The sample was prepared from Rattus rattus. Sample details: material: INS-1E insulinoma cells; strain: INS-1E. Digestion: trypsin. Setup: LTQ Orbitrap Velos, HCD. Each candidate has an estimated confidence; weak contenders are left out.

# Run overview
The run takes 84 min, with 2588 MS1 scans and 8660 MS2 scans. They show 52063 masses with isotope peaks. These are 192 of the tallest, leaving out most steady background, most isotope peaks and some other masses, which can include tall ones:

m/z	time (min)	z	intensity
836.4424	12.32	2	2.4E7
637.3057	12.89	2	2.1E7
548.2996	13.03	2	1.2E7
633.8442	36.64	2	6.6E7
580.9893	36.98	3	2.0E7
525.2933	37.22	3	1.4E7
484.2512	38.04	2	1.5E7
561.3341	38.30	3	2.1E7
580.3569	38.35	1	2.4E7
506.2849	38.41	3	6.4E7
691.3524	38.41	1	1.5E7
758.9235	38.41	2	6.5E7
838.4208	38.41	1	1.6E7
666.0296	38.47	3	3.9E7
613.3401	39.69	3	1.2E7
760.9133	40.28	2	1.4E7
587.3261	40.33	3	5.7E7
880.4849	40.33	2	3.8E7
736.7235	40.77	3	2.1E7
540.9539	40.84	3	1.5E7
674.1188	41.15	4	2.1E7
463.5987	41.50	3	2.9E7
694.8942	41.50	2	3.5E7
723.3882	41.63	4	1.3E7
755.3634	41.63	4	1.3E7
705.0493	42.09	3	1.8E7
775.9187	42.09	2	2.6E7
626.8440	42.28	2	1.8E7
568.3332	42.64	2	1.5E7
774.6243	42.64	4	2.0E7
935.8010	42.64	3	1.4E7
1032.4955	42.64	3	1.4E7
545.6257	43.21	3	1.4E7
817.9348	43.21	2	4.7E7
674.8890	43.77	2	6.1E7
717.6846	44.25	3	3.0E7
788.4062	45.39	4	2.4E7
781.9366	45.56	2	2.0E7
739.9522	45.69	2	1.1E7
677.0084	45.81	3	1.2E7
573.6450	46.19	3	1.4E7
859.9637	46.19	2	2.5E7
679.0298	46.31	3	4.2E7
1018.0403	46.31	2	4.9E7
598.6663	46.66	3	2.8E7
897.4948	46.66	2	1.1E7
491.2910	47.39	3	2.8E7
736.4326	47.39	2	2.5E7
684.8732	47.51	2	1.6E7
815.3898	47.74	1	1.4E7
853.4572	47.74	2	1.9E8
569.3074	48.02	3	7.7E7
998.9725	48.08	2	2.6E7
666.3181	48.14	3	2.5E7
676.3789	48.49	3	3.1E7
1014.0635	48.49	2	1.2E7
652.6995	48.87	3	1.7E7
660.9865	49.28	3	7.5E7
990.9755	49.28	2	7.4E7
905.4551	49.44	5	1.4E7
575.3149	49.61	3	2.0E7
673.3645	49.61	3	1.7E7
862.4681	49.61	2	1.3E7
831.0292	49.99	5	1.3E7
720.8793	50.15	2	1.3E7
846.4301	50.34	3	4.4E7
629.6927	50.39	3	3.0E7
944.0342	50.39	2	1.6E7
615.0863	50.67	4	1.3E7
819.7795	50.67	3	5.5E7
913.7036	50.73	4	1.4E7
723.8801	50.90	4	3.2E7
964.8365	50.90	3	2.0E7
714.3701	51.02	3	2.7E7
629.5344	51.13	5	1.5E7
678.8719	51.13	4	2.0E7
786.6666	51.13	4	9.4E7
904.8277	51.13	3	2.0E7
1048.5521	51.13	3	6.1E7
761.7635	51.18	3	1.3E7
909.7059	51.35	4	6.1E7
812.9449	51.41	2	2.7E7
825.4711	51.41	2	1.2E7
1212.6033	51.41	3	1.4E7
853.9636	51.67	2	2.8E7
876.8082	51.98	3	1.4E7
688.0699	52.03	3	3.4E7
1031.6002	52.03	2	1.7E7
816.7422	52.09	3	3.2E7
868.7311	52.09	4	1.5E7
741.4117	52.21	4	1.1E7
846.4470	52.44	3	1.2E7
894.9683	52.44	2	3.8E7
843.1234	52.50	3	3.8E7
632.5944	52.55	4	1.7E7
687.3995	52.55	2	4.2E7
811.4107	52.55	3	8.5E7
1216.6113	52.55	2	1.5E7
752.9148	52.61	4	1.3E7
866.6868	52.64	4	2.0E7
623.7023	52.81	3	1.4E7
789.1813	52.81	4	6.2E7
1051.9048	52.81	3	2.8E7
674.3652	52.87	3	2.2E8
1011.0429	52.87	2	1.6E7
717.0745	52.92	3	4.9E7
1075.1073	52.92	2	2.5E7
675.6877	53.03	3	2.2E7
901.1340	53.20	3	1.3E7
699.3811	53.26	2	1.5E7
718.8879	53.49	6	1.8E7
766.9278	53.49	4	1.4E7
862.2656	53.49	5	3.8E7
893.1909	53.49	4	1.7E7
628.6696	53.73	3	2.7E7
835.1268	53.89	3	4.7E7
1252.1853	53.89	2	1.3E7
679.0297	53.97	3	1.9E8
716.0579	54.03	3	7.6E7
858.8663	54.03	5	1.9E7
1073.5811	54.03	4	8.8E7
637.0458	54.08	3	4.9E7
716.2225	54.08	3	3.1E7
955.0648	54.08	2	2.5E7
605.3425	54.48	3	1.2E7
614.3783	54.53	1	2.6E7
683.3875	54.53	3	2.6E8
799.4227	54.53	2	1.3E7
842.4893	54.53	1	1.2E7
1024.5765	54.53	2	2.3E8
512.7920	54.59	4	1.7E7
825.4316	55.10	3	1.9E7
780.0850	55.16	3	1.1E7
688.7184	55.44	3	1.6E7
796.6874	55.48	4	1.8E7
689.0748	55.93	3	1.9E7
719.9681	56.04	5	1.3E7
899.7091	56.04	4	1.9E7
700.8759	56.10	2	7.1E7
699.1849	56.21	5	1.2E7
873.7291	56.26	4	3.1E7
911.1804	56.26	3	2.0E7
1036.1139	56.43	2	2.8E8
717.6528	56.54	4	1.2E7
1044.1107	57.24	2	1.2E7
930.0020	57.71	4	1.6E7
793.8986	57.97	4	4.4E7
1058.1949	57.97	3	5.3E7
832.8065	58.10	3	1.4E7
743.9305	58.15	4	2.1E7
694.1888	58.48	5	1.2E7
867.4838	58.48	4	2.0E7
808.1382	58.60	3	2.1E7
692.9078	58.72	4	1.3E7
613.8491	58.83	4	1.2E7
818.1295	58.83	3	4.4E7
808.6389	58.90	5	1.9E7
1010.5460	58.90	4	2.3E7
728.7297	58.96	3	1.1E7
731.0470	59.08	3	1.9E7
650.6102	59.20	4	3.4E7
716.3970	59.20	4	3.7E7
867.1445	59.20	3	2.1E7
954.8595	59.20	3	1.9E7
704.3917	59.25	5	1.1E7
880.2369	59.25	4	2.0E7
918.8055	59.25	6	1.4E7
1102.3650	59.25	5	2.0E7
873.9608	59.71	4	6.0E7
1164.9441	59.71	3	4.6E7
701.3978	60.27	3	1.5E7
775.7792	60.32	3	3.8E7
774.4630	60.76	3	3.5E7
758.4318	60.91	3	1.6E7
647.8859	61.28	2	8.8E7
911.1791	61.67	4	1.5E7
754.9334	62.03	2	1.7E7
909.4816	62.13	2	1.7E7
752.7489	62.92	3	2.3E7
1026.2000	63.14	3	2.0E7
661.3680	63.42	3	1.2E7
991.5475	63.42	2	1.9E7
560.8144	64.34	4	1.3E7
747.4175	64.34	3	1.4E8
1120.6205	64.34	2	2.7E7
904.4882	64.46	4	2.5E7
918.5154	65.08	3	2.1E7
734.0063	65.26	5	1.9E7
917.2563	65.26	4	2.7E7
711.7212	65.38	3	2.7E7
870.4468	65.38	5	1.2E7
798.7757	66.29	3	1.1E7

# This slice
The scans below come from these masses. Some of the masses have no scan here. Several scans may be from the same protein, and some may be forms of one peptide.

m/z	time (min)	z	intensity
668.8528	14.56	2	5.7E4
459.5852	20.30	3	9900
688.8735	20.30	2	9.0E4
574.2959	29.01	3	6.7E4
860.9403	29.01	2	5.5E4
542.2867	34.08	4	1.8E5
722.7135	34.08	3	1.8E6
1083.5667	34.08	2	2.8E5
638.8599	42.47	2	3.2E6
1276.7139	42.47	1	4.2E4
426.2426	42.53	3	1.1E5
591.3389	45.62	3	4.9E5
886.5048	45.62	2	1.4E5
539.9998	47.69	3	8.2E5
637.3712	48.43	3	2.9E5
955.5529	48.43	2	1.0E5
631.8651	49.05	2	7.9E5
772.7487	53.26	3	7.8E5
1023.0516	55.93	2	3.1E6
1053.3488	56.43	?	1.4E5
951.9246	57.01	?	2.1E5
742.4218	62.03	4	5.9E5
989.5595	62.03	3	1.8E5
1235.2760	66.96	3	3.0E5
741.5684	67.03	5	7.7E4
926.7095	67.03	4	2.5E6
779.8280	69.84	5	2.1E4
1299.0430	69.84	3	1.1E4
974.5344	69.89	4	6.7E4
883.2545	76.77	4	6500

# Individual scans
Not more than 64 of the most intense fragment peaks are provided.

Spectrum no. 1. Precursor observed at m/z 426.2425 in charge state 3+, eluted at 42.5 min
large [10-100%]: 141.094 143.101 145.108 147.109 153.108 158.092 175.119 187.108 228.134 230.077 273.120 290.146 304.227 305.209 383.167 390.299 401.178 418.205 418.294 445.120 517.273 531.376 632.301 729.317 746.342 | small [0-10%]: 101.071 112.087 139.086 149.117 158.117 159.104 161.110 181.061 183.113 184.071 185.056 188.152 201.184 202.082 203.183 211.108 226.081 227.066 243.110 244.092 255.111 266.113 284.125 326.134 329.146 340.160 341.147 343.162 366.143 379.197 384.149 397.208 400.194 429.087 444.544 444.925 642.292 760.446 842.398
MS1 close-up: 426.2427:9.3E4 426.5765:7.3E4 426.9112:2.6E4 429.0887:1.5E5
Matched peaks: 175.119 [y1 +R]; 290.146 [y2 +D]; 418.205 [y3 +Q]; 517.273 [y4 +V]; 632.301 [y5 +D]; 746.342 [y6 +N]; 418.294 [b1 +(itraq8)-I]; 531.376 [b2 +L]; 760.446 [b4 +ND]; 158.092 [y1-NH3]; 273.120 [y2-NH3]; 400.194 [y3-H2O]; 401.178 [y3-NH3]; 729.317 [y6-NH3]; 842.398 [y7-NH3]; 390.299 [a1]; 202.082 [internal ND-CO]; 228.134 [internal LN]; 230.077 [internal ND]; 244.092 [internal QD]; 329.146 [internal NDV]; 343.162 [internal LND]; 101.071 [Imm-Q]; 112.087 [Imm-R-NH3]; 305.209 [intact tag]
ID: (itraq8)-ILNDVQDR
Confidence: 99%
Alternative assignments: n/a
From: Spliceosome RNA helicase Ddx39b (Ddx39b, Q63413, Rattus norvegicus) (or a close relative)

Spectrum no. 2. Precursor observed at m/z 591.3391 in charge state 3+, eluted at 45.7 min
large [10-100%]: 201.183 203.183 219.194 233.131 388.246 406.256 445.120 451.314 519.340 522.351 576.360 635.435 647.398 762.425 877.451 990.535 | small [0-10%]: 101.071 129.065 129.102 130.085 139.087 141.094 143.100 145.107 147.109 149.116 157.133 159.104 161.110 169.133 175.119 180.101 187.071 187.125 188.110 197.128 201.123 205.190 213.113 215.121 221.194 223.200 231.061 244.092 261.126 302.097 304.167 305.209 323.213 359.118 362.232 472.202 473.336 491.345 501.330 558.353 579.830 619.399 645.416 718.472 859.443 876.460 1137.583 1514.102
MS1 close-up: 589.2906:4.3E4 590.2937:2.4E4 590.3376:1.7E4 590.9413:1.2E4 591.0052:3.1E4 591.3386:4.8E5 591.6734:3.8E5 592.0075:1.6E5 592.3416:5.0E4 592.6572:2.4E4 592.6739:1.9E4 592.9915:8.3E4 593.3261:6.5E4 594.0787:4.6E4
Matched peaks: 451.314 [y1 +K(itraq8)]; 522.351 [y2 +A]; 635.435 [y3 +L]; 406.256 [b1 +(itraq8)-T]; 519.340 [b2 +L]; 576.360 [b3 +G]; 647.398 [b4 +A]; 762.425 [b5 +D]; 877.451 [b6 +D]; 990.535 [b7 +I]; 718.472 [y4-CH4SO]; 501.330 [b2-H2O]; 558.353 [b3-H2O]; 859.443 [b6-H2O]; 491.345 [a2]; 619.399 [a4]; 101.071 [internal GA-CO]; 129.065 [internal GA]; 187.071 [internal AD]; 231.061 [internal DD]; 233.131 [internal IM(ox)-CO]; 244.092 [internal GAD]; 261.126 [internal IM(ox)]; 302.097 [internal ADD]; 359.118 [internal GADD]; 305.209 [intact tag]
ID: (itraq8)-TLGADDIM(ox)LAK(itraq8)
Confidence: 99%
Alternative assignments: n/a
From: Phosphorylase b kinase regulatory subunit alpha, skeletal muscle isoform (Phka1, Q64649, Rattus norvegicus)

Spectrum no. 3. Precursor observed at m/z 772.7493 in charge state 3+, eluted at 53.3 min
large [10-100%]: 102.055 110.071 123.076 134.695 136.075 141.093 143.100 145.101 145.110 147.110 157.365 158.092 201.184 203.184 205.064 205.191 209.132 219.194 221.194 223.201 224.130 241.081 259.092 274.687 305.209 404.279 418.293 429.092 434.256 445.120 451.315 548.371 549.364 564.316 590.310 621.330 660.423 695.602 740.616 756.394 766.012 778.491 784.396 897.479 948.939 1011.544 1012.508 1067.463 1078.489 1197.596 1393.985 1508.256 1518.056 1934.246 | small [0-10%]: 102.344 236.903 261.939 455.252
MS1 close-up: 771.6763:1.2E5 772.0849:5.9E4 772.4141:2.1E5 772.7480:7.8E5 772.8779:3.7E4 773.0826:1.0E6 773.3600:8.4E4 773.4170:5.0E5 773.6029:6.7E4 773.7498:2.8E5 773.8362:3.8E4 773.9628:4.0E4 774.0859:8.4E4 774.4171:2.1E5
Matched peaks: 451.315 [y1 +K(itraq8)]; 548.371 [y2 +P]; 274.687 [y2++]; 404.279 [b1 +(itraq8)-V]; 564.316 [b2 +C(cam)]; 621.330 [b3 +G]; 784.396 [b4 +Y]; 897.479 [b5 +L]; 1011.544 [b6 +N]; 1197.596 [b8 +AD]; 756.394 [a4]; 102.055 [Imm-E]; 136.075 [Imm-Y]; 305.209 [intact tag]
ID: (itraq8)-VC(cam)GYLNADSEELLPK(itraq8)
Confidence: 99%
Alternative assignments: n/a
From: Disintegrin and metalloproteinase domain-containing protein 17 (Adam17, Q9Z1K9, Rattus norvegicus)

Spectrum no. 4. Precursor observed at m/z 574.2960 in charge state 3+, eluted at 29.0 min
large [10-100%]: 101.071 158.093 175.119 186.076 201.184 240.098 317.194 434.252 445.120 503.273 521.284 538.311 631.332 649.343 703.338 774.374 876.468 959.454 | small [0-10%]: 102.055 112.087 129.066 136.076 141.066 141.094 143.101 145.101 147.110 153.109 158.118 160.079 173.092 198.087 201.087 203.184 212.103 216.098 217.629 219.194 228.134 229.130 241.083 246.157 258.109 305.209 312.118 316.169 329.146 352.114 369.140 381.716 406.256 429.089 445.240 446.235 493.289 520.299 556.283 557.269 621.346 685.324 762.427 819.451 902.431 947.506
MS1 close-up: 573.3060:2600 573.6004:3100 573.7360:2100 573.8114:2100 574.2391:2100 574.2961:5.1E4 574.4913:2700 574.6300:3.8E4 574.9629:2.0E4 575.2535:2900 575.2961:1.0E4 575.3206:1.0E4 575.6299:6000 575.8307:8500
Matched peaks: 175.119 [y1 +R]; 246.157 [y2 +A]; 317.194 [y3 +A]; 446.235 [y4 +E]; 703.338 [y6 +EQ]; 774.374 [y7 +A]; 902.431 [y9 +GA]; 959.454 [y10 +G]; 434.252 [b1 +(itraq8)-E]; 521.284 [b2 +S]; 649.343 [b3 +Q]; 762.427 [b4 +L]; 819.451 [b5 +G]; 876.468 [b6 +G]; 947.506 [b7 +A]; 158.093 [y1-NH3]; 229.130 [y2-NH3]; 556.283 [y5-H2O]; 557.269 [y5-NH3]; 685.324 [y6-H2O]; 503.273 [b2-H2O]; 631.332 [b3-H2O]; 406.256 [a1]; 493.289 [a2]; 621.346 [a3]; 129.066 [internal GA]; 173.092 [internal AE-CO]; 198.087 [internal SQ-H2O]; 201.087 [internal AE]; 216.098 [internal SQ]; 228.134 [internal LGG]; 240.098 [internal EQ-H2O]; 258.109 [internal EQ]; 329.146 [internal AEQ]; 101.071 [Imm-Q]; 102.055 [Imm-E]; 112.087 [Imm-R-NH3]; 305.209 [intact tag]
ID: (itraq8)-ESQLGGAAEQEAAR
Confidence: 99%
Alternative assignments: n/a
From: RIKEN cDNA 4933427D14 gene like (4933427D14Rikl, A0ABK0M017, Rattus norvegicus)

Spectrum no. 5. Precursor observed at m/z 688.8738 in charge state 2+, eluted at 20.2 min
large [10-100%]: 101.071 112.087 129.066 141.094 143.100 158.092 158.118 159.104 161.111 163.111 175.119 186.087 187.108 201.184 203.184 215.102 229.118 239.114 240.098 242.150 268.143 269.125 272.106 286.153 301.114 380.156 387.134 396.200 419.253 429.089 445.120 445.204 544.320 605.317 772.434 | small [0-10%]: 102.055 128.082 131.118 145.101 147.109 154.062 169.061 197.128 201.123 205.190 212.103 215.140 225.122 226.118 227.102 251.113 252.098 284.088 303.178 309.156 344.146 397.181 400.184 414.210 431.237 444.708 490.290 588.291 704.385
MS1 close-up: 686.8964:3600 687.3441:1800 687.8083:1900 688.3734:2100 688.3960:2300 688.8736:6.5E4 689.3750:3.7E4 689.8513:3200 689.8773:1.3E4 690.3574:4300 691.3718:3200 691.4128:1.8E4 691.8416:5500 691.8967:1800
Matched peaks: 175.119 [y1 +R]; 303.178 [y2 +Q]; 431.237 [y3 +Q]; 544.320 [y4 +L]; 772.434 [y6 +VE]; 419.253 [b1 +(itraq8)-N]; 490.290 [b2 +A]; 605.317 [b3 +D]; 704.385 [b4 +V]; 158.092 [y1-NH3]; 286.153 [y2-NH3]; 414.210 [y3-NH3]; 588.291 [b3-NH3]; 344.146 [internal DVE]; 101.071 [Imm-Q]; 102.055 [Imm-E]; 112.087 [Imm-R-NH3]
ID: (itraq8)-NADVELQQR
Confidence: 99%
Alternative assignments: n/a
From: AP-2 complex subunit alpha-2 (Ap2a2, P18484, Rattus norvegicus)

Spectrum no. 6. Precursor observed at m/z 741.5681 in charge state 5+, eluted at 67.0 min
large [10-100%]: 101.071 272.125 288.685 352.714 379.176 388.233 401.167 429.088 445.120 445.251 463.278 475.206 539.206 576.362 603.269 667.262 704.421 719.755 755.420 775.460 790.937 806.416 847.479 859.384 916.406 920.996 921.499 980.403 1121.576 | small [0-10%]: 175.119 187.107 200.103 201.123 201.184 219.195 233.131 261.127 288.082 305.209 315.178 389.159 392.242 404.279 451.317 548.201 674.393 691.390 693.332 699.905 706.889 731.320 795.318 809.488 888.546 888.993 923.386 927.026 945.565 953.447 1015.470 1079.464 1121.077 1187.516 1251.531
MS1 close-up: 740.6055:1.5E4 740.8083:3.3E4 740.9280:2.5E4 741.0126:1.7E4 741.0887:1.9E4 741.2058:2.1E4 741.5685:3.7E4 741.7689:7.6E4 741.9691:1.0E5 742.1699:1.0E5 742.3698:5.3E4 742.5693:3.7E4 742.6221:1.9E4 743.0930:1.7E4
Matched peaks: 175.119 [y1 +R]; 379.176 [y3 +GM(ox)]; 539.206 [y4 +C(cam)]; 667.262 [y5 +Q]; 795.318 [y6 +Q]; 923.386 [y8 +GA]; 980.403 [y9 +G]; 1079.464 [y10 +V]; 1251.531 [y12 +GD]; 392.242 [b1 +(itraq8)-S]; 463.278 [b2 +A]; 576.362 [b3 +L]; 704.421 [b4 +Q]; 775.460 [b5 +A]; 888.546 [b6 +I]; 945.565 [b7 +G]; 691.390 [b11++]; 755.420 [b12++ +Q]; 790.937 [b13++ +A]; 847.479 [b14++ +I]; 920.996 [b15++ +M(ox)]; 1121.077 [b19++]; 315.178 [y3-CH4SO]; 475.206 [y4-CH4SO]; 603.269 [y5-CH4SO]; 731.320 [y6-CH4SO]; 859.384 [y8-CH4SO]; 916.406 [y9-CH4SO]; 1015.470 [y10-CH4SO]; 1187.516 [y12-CH4SO]; 200.103 [internal QA]; 233.131 [internal IM(ox)-CO]; 261.127 [internal IM(ox)]; 272.125 [internal VGD]; 288.082 [internal GDD]; 401.167 [internal IGDD]; 445.251 [internal AIM(ox)I]; 101.071 [Imm-Q]; 305.209 [intact tag]; 921.499 [b15++ iso1]; 1121.576 [b19++ iso1]
ID: (itraq8)-SALQAIGVEAHQAIM(ox)IGDDIVGDVGGAQQC(cam)GM(ox)R
Confidence: 99%
Alternative assignments: n/a
From: Phospholysine phosphohistidine inorganic pyrophosphate phosphatase (Lhpp, Q5I0D5, Rattus norvegicus)

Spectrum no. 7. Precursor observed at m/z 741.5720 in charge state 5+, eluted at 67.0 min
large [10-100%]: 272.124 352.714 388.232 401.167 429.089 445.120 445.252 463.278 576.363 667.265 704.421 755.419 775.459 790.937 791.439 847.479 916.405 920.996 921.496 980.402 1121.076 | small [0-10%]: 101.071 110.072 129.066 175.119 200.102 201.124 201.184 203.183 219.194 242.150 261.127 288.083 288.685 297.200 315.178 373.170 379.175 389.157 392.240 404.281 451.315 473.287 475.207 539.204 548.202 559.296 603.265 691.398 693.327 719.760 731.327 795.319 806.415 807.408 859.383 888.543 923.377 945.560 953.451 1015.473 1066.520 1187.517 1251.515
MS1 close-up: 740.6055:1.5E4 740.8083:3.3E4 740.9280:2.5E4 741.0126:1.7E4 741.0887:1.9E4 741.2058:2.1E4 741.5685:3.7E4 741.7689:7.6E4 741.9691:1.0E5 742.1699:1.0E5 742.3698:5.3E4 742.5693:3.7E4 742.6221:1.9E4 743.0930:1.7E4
The same precursor as scan 6 and at about the same time. Recurring here: scan 6's y1, y3, y4, y5, y6, y8, y9 and y12.
Matched peaks: 175.119 [y1 +R]; 379.175 [y3 +GM(ox)]; 539.204 [y4 +C(cam)]; 667.265 [y5 +Q]; 795.319 [y6 +Q]; 923.377 [y8 +GA]; 980.402 [y9 +G]; 1251.515 [y12 +GDV]; 392.240 [b1 +(itraq8)-S]; 463.278 [b2 +A]; 576.363 [b3 +L]; 704.421 [b4 +Q]; 775.459 [b5 +A]; 888.543 [b6 +I]; 945.560 [b7 +G]; 691.398 [b11++]; 755.419 [b12++ +Q]; 790.937 [b13++ +A]; 847.479 [b14++ +I]; 920.996 [b15++ +M(ox)]; 1121.076 [b19++]; 315.178 [y3-CH4SO]; 475.207 [y4-CH4SO]; 603.265 [y5-CH4SO]; 731.327 [y6-CH4SO]; 859.383 [y8-CH4SO]; 916.405 [y9-CH4SO]; 1015.473 [y10-CH4SO]; 1187.517 [y12-CH4SO]; 242.150 [internal AIG]; 272.124 [internal VGD]; 288.083 [internal GDD]; 401.167 [internal IGDD]; 445.252 [internal AIM(ox)I]; 101.071 [Imm-Q]; 110.072 [Imm-H]; 791.439 [b13++ iso1]; 921.496 [b15++ iso1]
ID: (itraq8)-SALQAIGVEAHQAIM(ox)IGDDIVGDVGGAQQC(cam)GM(ox)R
Confidence: 90%
Alternative assignments: n/a
From: Phospholysine phosphohistidine inorganic pyrophosphate phosphatase (Lhpp, Q5I0D5, Rattus norvegicus)

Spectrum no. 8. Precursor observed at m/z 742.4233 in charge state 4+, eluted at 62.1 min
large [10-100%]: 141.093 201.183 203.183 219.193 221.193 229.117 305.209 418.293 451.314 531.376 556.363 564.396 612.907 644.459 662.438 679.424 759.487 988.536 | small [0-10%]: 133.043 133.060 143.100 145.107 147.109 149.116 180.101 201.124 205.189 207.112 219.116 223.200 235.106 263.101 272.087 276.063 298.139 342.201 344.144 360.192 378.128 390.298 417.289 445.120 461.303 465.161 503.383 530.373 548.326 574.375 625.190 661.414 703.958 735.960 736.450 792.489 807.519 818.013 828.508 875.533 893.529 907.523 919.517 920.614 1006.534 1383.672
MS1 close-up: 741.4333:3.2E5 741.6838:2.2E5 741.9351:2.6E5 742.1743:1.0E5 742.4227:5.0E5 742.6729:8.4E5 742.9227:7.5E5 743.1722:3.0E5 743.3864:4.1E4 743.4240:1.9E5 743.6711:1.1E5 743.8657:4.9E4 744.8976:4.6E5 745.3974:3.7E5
Matched peaks: 451.314 [y1 +K(itraq8)]; 564.396 [y2 +I]; 679.424 [y3 +D]; 556.363 [y4++ +K(itraq8)]; 612.907 [y5++ +L]; 662.438 [y6++ +V]; 735.960 [y7++ +M(ox)]; 792.489 [y8++ +L]; 907.523 [y10++ +DD]; 418.293 [b1 +(itraq8)-L]; 531.376 [b2 +I]; 644.459 [b3 +I]; 759.487 [b4 +D]; 919.517 [b5 +C(cam)]; 1006.534 [b6 +S]; 1383.672 [b9 +FDD]; 661.414 [y3-H2O]; 703.958 [y7-CH4SO++]; 875.533 [y10-CH4SO++]; 988.536 [b6-H2O]; 390.298 [a1]; 503.383 [a2]; 201.124 [internal ID-CO]; 207.112 [internal SF-CO]; 229.117 [internal ID]; 235.106 [internal SF]; 263.101 [internal FD]; 276.063 [internal DC(cam)]; 342.201 [internal IID]; 344.144 [internal DDL]; 360.192 [internal LM(ox)V]; 378.128 [internal FDD]; 465.161 [internal SFDD]; 548.326 [internal K(itraq8)D]; 133.043 [Imm-C(cam)]; 305.209 [intact tag]; 736.450 [y7++ iso1]
ID: (itraq8)-LIIDC(cam)SFDDLM(ox)VLK(itraq8)DIK(itraq8)
Confidence: 99%
Alternative assignments: n/a
From: tRNA methyltransferase 10 homolog A (Trmt10a, Q4KLI2, Rattus norvegicus)

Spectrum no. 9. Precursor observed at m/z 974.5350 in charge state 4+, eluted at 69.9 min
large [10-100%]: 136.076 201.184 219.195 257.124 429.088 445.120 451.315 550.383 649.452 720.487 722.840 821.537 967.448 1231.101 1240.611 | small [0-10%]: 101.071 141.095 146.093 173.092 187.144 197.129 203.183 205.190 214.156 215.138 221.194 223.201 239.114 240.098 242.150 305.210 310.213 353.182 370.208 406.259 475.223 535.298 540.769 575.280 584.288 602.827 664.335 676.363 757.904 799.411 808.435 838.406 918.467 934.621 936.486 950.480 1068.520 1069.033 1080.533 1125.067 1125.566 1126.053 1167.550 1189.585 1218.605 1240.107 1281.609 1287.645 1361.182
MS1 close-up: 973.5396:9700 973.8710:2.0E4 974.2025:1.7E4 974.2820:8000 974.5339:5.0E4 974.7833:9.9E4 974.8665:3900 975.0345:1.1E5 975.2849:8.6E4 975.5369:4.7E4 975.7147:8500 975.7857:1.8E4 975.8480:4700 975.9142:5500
Matched peaks: 451.315 [y1 +K(itraq8)]; 550.383 [y2 +V]; 649.452 [y3 +V]; 720.487 [y4 +A]; 821.537 [y5 +T]; 934.621 [y6 +L]; 406.259 [b1 +(itraq8)-T]; 535.298 [b2 +E]; 838.406 [b5 +ESS]; 967.448 [b6 +E]; 1080.533 [b7 +L]; 1281.609 [b9 +SN]; 1068.520 [b16++]; 1125.067 [b17++ +L]; 1189.585 [b18++ +E]; 1240.107 [b19++ +T]; 1231.101 [b19-H2O++]; 1287.645 [b20-H2O++]; 173.092 [internal TA]; 187.144 [internal TI-CO]; 197.129 [internal TI-H2O]; 214.156 [internal IQ-CO]; 215.138 [internal TI]; 242.150 [internal IQ]; 257.124 [internal QQ]; 370.208 [internal IQQ]; 101.071 [Imm-Q]; 136.076 [Imm-Y]; 305.210 [intact tag]; 1069.033 [b16++ iso1]; 1125.566 [b17++ iso1]; 1126.053 [b17++ iso2]; 1240.611 [b19++ iso1]
ID: (itraq8)-TEESSELSNYVIQVDHLETIQQLLTAVVK(itraq8)
Confidence: 99%
Alternative assignments: n/a
From: YEATS domain-containing protein 2 (Yeats2, A6JSC0, Rattus norvegicus)

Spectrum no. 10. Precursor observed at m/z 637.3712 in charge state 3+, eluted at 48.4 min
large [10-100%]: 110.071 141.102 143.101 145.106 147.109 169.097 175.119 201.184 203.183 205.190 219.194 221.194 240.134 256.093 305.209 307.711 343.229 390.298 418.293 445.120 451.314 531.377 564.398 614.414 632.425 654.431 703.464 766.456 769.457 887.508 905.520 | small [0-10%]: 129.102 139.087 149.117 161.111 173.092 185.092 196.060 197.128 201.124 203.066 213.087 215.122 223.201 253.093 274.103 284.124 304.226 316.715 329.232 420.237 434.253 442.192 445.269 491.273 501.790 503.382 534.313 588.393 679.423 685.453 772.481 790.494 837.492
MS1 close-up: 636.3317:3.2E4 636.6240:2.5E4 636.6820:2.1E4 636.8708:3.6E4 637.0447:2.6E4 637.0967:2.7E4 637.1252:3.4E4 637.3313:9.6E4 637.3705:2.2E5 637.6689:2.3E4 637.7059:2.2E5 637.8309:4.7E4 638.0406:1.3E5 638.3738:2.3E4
Matched peaks: 451.314 [y1 +K(itraq8)]; 564.398 [y2 +L]; 679.423 [y3 +D]; 766.456 [y4 +S]; 837.492 [y5 +A]; 418.293 [b1 +(itraq8)-L]; 531.377 [b2 +L]; 632.425 [b3 +T]; 703.464 [b4 +A]; 790.494 [b5 +S]; 905.520 [b6 +D]; 614.414 [b3-H2O]; 685.453 [b4-H2O]; 772.481 [b5-H2O]; 887.508 [b6-H2O]; 390.298 [a1]; 503.382 [a2]; 141.102 [internal PA-CO]; 169.097 [internal PA]; 173.092 [internal TA]; 185.092 [internal DP-CO]; 203.066 [internal SD]; 213.087 [internal DP]; 240.134 [internal PAA]; 256.093 [internal ASD-H2O]; 274.103 [internal ASD]; 284.124 [internal DPA]; 442.192 [internal PAASD]; 305.209 [intact tag]
ID: (itraq8)-LLTASDPAASDLK(itraq8)
Confidence: 99%
Alternative assignments: n/a
From: SET binding protein 1 (Setbp1, A0A8I6A7F2, Rattus norvegicus)

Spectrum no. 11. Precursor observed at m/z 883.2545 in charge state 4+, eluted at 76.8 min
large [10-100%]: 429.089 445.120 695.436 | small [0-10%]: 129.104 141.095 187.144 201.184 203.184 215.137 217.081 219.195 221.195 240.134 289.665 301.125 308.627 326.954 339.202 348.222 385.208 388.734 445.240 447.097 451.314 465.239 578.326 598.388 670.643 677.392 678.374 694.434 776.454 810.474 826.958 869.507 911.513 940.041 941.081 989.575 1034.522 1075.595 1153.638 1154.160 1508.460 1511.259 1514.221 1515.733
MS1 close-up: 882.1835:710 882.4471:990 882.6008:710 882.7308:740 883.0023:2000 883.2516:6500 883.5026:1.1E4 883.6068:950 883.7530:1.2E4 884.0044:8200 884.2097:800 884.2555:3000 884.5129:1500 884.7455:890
Matched peaks: 451.314 [y1 +K(itraq8)]; 598.388 [y2 +F]; 695.436 [y3 +P]; 348.222 [y3++]; 810.474 [y4 +D]; 911.513 [y5 +T]; 465.239 [b1 +(itraq8)-C(cam)]; 578.326 [b2 +I]; 677.392 [b3 +V]; 776.454 [b4 +V]; 826.958 [b9++]; 940.041 [b11++ +IL]; 989.575 [b12++ +V]; 1075.595 [b14++ +GD]; 1153.638 [b16++ +VG]; 385.208 [internal LVGD]
ID: (itraq8)-C(cam)IVVEEGK(itraq8)EILVGDVGVTITDPFK(itraq8)
Confidence: 99%
Alternative assignments: n/a
From: Destrin (Dstn, Q7M0E3, Rattus norvegicus)

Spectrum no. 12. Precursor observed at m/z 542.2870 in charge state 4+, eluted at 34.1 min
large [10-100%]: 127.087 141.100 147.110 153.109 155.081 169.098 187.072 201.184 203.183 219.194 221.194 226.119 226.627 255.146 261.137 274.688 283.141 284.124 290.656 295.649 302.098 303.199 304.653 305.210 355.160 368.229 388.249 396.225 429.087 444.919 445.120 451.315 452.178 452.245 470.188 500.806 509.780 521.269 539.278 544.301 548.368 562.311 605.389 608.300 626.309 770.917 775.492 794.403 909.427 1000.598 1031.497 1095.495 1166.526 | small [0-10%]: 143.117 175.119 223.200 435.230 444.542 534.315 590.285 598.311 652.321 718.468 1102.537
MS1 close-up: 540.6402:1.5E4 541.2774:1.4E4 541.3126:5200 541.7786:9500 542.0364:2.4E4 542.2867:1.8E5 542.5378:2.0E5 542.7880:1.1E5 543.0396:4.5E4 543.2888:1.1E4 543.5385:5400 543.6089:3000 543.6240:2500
Matched peaks: 451.315 [y1 +K(itraq8)]; 548.368 [y2 +P]; 274.688 [y2++]; 605.389 [y3 +G]; 303.199 [y3++]; 718.468 [y4 +L]; 775.492 [y5 +G]; 388.249 [y5++]; 1000.598 [y8 +PGA]; 500.806 [y8++]; 770.917 [y14++]; 452.245 [b1 +(itraq8)-M(ox)]; 539.278 [b2 +S]; 626.309 [b3 +S]; 794.403 [b5 +PA]; 909.427 [b6 +D]; 1095.495 [b8 +AD]; 1166.526 [b9 +A]; 521.269 [b2-H2O]; 562.311 [b3-CH4SO]; 608.300 [b3-H2O]; 1031.497 [b8-CH4SO]; 1102.537 [b9-CH4SO]; 598.311 [a3]; 127.087 [internal PG-CO]; 141.100 [internal PA-CO]; 155.081 [internal PG]; 169.098 [internal PA]; 187.072 [internal AD]; 226.119 [internal APG]; 283.141 [internal PGAG]; 284.124 [internal PAD]; 302.098 [internal DAD]; 355.160 [internal PADA]; 396.225 [internal PGAGL]; 470.188 [internal PADAD]; 305.210 [intact tag]
ID: (itraq8)-M(ox)SSPADADAPGAGLGPK(itraq8)
Confidence: 99%
Alternative assignments: n/a
From: Vav guanine nucleotide exchange factor 2 (Vav2, A0ABK0LN59, Rattus norvegicus)

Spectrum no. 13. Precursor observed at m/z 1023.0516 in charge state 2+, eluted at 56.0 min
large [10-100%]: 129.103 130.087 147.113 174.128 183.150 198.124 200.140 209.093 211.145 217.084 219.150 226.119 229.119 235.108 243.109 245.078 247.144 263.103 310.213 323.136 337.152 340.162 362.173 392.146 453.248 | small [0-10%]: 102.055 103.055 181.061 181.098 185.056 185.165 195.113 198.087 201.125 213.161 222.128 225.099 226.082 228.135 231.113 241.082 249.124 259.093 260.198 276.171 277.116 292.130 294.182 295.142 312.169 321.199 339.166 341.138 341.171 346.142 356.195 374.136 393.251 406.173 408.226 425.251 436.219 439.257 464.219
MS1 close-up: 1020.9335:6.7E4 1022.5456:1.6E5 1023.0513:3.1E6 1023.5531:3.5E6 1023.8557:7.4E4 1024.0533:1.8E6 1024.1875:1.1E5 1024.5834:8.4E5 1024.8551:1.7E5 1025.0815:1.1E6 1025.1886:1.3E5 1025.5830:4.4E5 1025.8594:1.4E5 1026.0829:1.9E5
Matched peaks: -
ID: unassigned

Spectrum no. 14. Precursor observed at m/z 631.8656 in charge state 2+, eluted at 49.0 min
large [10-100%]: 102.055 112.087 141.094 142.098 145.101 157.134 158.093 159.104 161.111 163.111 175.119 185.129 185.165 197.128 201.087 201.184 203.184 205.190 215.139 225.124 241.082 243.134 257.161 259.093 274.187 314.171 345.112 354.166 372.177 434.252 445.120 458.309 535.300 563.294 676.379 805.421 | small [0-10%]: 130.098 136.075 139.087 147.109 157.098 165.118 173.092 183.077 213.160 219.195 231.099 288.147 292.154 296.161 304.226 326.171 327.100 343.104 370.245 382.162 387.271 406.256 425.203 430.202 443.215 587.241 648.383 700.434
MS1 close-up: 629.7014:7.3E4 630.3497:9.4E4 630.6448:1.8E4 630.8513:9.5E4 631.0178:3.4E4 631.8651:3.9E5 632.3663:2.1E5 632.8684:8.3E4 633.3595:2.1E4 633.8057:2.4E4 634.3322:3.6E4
Matched peaks: 175.119 [y1 +R]; 274.187 [y2 +V]; 387.271 [y3 +L]; 458.309 [y4 +A]; 700.434 [y6 +LE]; 434.252 [b1 +(itraq8)-E]; 563.294 [b2 +E]; 676.379 [b3 +L]; 805.421 [b4 +E]; 158.093 [y1-NH3]; 257.161 [y2-NH3]; 370.245 [y3-NH3]; 406.256 [a1]; 535.300 [a2]; 648.383 [a3]; 296.161 [internal LEA-H2O]; 314.171 [internal LEA]; 354.166 [internal ELE-H2O]; 372.177 [internal ELE]; 443.215 [internal ELEA]; 102.055 [Imm-E]; 112.087 [Imm-R-NH3]
ID: (itraq8)-EELEALVR
Confidence: 50%
Alternative assignments: (itraq8)-EELEAIVR (confidence 50%)
The I/L forms fit the peaks equally well.
From: Dihydropyrimidinase-related protein 4 (Dpysl4, Q62951, Rattus norvegicus)

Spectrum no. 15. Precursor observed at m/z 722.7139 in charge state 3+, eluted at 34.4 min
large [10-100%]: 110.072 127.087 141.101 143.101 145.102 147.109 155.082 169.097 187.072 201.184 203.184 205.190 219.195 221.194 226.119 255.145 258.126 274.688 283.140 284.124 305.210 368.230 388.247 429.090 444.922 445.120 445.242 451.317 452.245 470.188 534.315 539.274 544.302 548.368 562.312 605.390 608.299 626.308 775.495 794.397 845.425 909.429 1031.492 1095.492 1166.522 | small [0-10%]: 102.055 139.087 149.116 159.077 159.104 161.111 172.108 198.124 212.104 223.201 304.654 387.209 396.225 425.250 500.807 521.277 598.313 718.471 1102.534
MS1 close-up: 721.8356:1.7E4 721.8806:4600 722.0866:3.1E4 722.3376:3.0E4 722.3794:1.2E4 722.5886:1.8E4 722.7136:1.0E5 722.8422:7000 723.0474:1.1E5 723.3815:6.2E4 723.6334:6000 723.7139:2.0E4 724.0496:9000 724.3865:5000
Same neutral mass as scan 12, in a different charge state and at about the same time. Shared peaks include scan 12's y1, y2, y2++, y3, y4, y5, y5++ and y8++.
Matched peaks: 451.317 [y1 +K(itraq8)]; 548.368 [y2 +P]; 274.688 [y2++]; 605.390 [y3 +G]; 718.471 [y4 +L]; 775.495 [y5 +G]; 388.247 [y5++]; 500.807 [y8++ +PGA]; 452.245 [b1 +(itraq8)-M(ox)]; 539.274 [b2 +S]; 626.308 [b3 +S]; 794.397 [b5 +PA]; 909.429 [b6 +D]; 1095.492 [b8 +AD]; 1166.522 [b9 +A]; 562.312 [b3-CH4SO]; 608.299 [b3-H2O]; 845.425 [b6-CH4SO]; 1031.492 [b8-CH4SO]; 1102.534 [b9-CH4SO]; 598.313 [a3]; 226.119 [internal APG]; 283.140 [internal PGAG]; 284.124 [internal PAD]; 396.225 [internal PGAGL]; 470.188 [internal PADAD]; 305.210 [intact tag]
ID: (itraq8)-M(ox)SSPADADAPGAGLGPK(itraq8)
Confidence: 99%
Alternative assignments: n/a
From: Vav guanine nucleotide exchange factor 2 (Vav2, A0ABK0LN59, Rattus norvegicus)

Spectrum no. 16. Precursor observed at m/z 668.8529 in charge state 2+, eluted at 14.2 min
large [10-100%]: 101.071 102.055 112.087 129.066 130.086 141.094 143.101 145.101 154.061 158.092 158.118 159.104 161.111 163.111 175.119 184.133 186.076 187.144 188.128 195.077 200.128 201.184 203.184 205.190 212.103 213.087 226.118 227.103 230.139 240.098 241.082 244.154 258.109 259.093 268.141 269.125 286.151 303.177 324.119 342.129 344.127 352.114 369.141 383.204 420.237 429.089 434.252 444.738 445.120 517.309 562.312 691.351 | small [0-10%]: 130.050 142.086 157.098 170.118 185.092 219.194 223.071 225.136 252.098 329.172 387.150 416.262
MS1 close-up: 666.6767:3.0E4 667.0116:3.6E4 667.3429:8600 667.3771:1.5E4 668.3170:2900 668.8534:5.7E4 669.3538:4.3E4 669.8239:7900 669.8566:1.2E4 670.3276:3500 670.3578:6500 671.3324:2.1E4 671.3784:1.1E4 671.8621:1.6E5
Matched peaks: 175.119 [y1 +R]; 303.177 [y2 +Q]; 416.262 [y3 +I]; 517.309 [y4 +T]; 434.252 [b1 +(itraq8)-E]; 562.312 [b2 +Q]; 691.351 [b3 +E]; 158.092 [y1-NH3]; 286.151 [y2-NH3]; 101.071 [Imm-Q]; 102.055 [Imm-E]; 112.087 [Imm-R-NH3]
ID: (itraq8)-EQEETIQR
Confidence: 99%
Alternative assignments: n/a
From: Syntaxin-5 (Stx5, Q08851, Rattus norvegicus)

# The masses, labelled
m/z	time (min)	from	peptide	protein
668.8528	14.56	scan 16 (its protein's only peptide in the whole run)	(itraq8)-EQEETIQR	Stx5 (rests on one peptide)
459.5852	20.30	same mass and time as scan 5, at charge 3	(itraq8)-NADVELQQR	Ap2a2
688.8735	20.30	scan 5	(itraq8)-NADVELQQR	Ap2a2
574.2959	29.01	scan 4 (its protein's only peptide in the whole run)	(itraq8)-ESQLGGAAEQEAAR	RIKEN cDNA 4933427D14 gene like (A0ABK0M017) (rests on one peptide)
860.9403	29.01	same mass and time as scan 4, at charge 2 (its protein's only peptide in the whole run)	(itraq8)-ESQLGGAAEQEAAR	RIKEN cDNA 4933427D14 gene like (A0ABK0M017) (rests on one peptide)
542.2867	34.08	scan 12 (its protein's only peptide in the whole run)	(itraq8)-M(ox)SSPADADAPGAGLGPK(itraq8)	Vav2 (rests on one peptide)
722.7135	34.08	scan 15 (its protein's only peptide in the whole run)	(itraq8)-M(ox)SSPADADAPGAGLGPK(itraq8)	Vav2 (rests on one peptide)
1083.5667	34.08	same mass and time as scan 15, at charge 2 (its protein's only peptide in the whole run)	(itraq8)-M(ox)SSPADADAPGAGLGPK(itraq8)	Vav2 (rests on one peptide)
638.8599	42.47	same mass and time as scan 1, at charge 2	(itraq8)-ILNDVQDR	Ddx39b (or a close relative)
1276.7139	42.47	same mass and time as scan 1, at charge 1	(itraq8)-ILNDVQDR	Ddx39b (or a close relative)
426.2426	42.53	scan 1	(itraq8)-ILNDVQDR	Ddx39b (or a close relative)
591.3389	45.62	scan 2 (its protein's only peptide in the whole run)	(itraq8)-TLGADDIM(ox)LAK(itraq8)	Phka1 (rests on one peptide)
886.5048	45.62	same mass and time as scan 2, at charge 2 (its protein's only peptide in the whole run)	(itraq8)-TLGADDIM(ox)LAK(itraq8)	Phka1 (rests on one peptide)
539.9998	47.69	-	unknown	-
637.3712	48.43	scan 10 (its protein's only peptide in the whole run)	(itraq8)-LLTASDPAASDLK(itraq8)	Setbp1 (rests on one peptide)
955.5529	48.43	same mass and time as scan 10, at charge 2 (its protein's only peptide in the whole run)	(itraq8)-LLTASDPAASDLK(itraq8)	Setbp1 (rests on one peptide)
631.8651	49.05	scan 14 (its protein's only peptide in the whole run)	(itraq8)-EELEALVR (I or L uncertain)	Dpysl4 (rests on one peptide)
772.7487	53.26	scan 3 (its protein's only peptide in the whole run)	(itraq8)-VC(cam)GYLNADSEELLPK(itraq8)	Adam17 (rests on one peptide)
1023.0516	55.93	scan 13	unknown	-
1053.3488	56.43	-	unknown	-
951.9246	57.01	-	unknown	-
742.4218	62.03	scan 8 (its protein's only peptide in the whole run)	(itraq8)-LIIDC(cam)SFDDLM(ox)VLK(itraq8)DIK(itraq8)	Trmt10a (rests on one peptide)
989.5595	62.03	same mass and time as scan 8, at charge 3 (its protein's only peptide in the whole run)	(itraq8)-LIIDC(cam)SFDDLM(ox)VLK(itraq8)DIK(itraq8)	Trmt10a (rests on one peptide)
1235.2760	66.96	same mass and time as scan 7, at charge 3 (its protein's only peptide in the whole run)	(itraq8)-SALQAIGVEAHQAIM(ox)IGDDIVGDVGGAQQC(cam)GM(ox)R	Lhpp (rests on one peptide)
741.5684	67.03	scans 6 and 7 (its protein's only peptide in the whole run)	(itraq8)-SALQAIGVEAHQAIM(ox)IGDDIVGDVGGAQQC(cam)GM(ox)R	Lhpp (rests on one peptide)
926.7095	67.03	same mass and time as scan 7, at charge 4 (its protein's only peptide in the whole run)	(itraq8)-SALQAIGVEAHQAIM(ox)IGDDIVGDVGGAQQC(cam)GM(ox)R	Lhpp (rests on one peptide)
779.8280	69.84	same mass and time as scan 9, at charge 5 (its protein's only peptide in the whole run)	(itraq8)-TEESSELSNYVIQVDHLETIQQLLTAVVK(itraq8)	Yeats2 (rests on one peptide)
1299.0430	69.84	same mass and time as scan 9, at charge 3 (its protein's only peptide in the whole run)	(itraq8)-TEESSELSNYVIQVDHLETIQQLLTAVVK(itraq8)	Yeats2 (rests on one peptide)
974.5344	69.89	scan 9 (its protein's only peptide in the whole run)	(itraq8)-TEESSELSNYVIQVDHLETIQQLLTAVVK(itraq8)	Yeats2 (rests on one peptide)
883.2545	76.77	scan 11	(itraq8)-C(cam)IVVEEGK(itraq8)EILVGDVGVTITDPFK(itraq8)	Dstn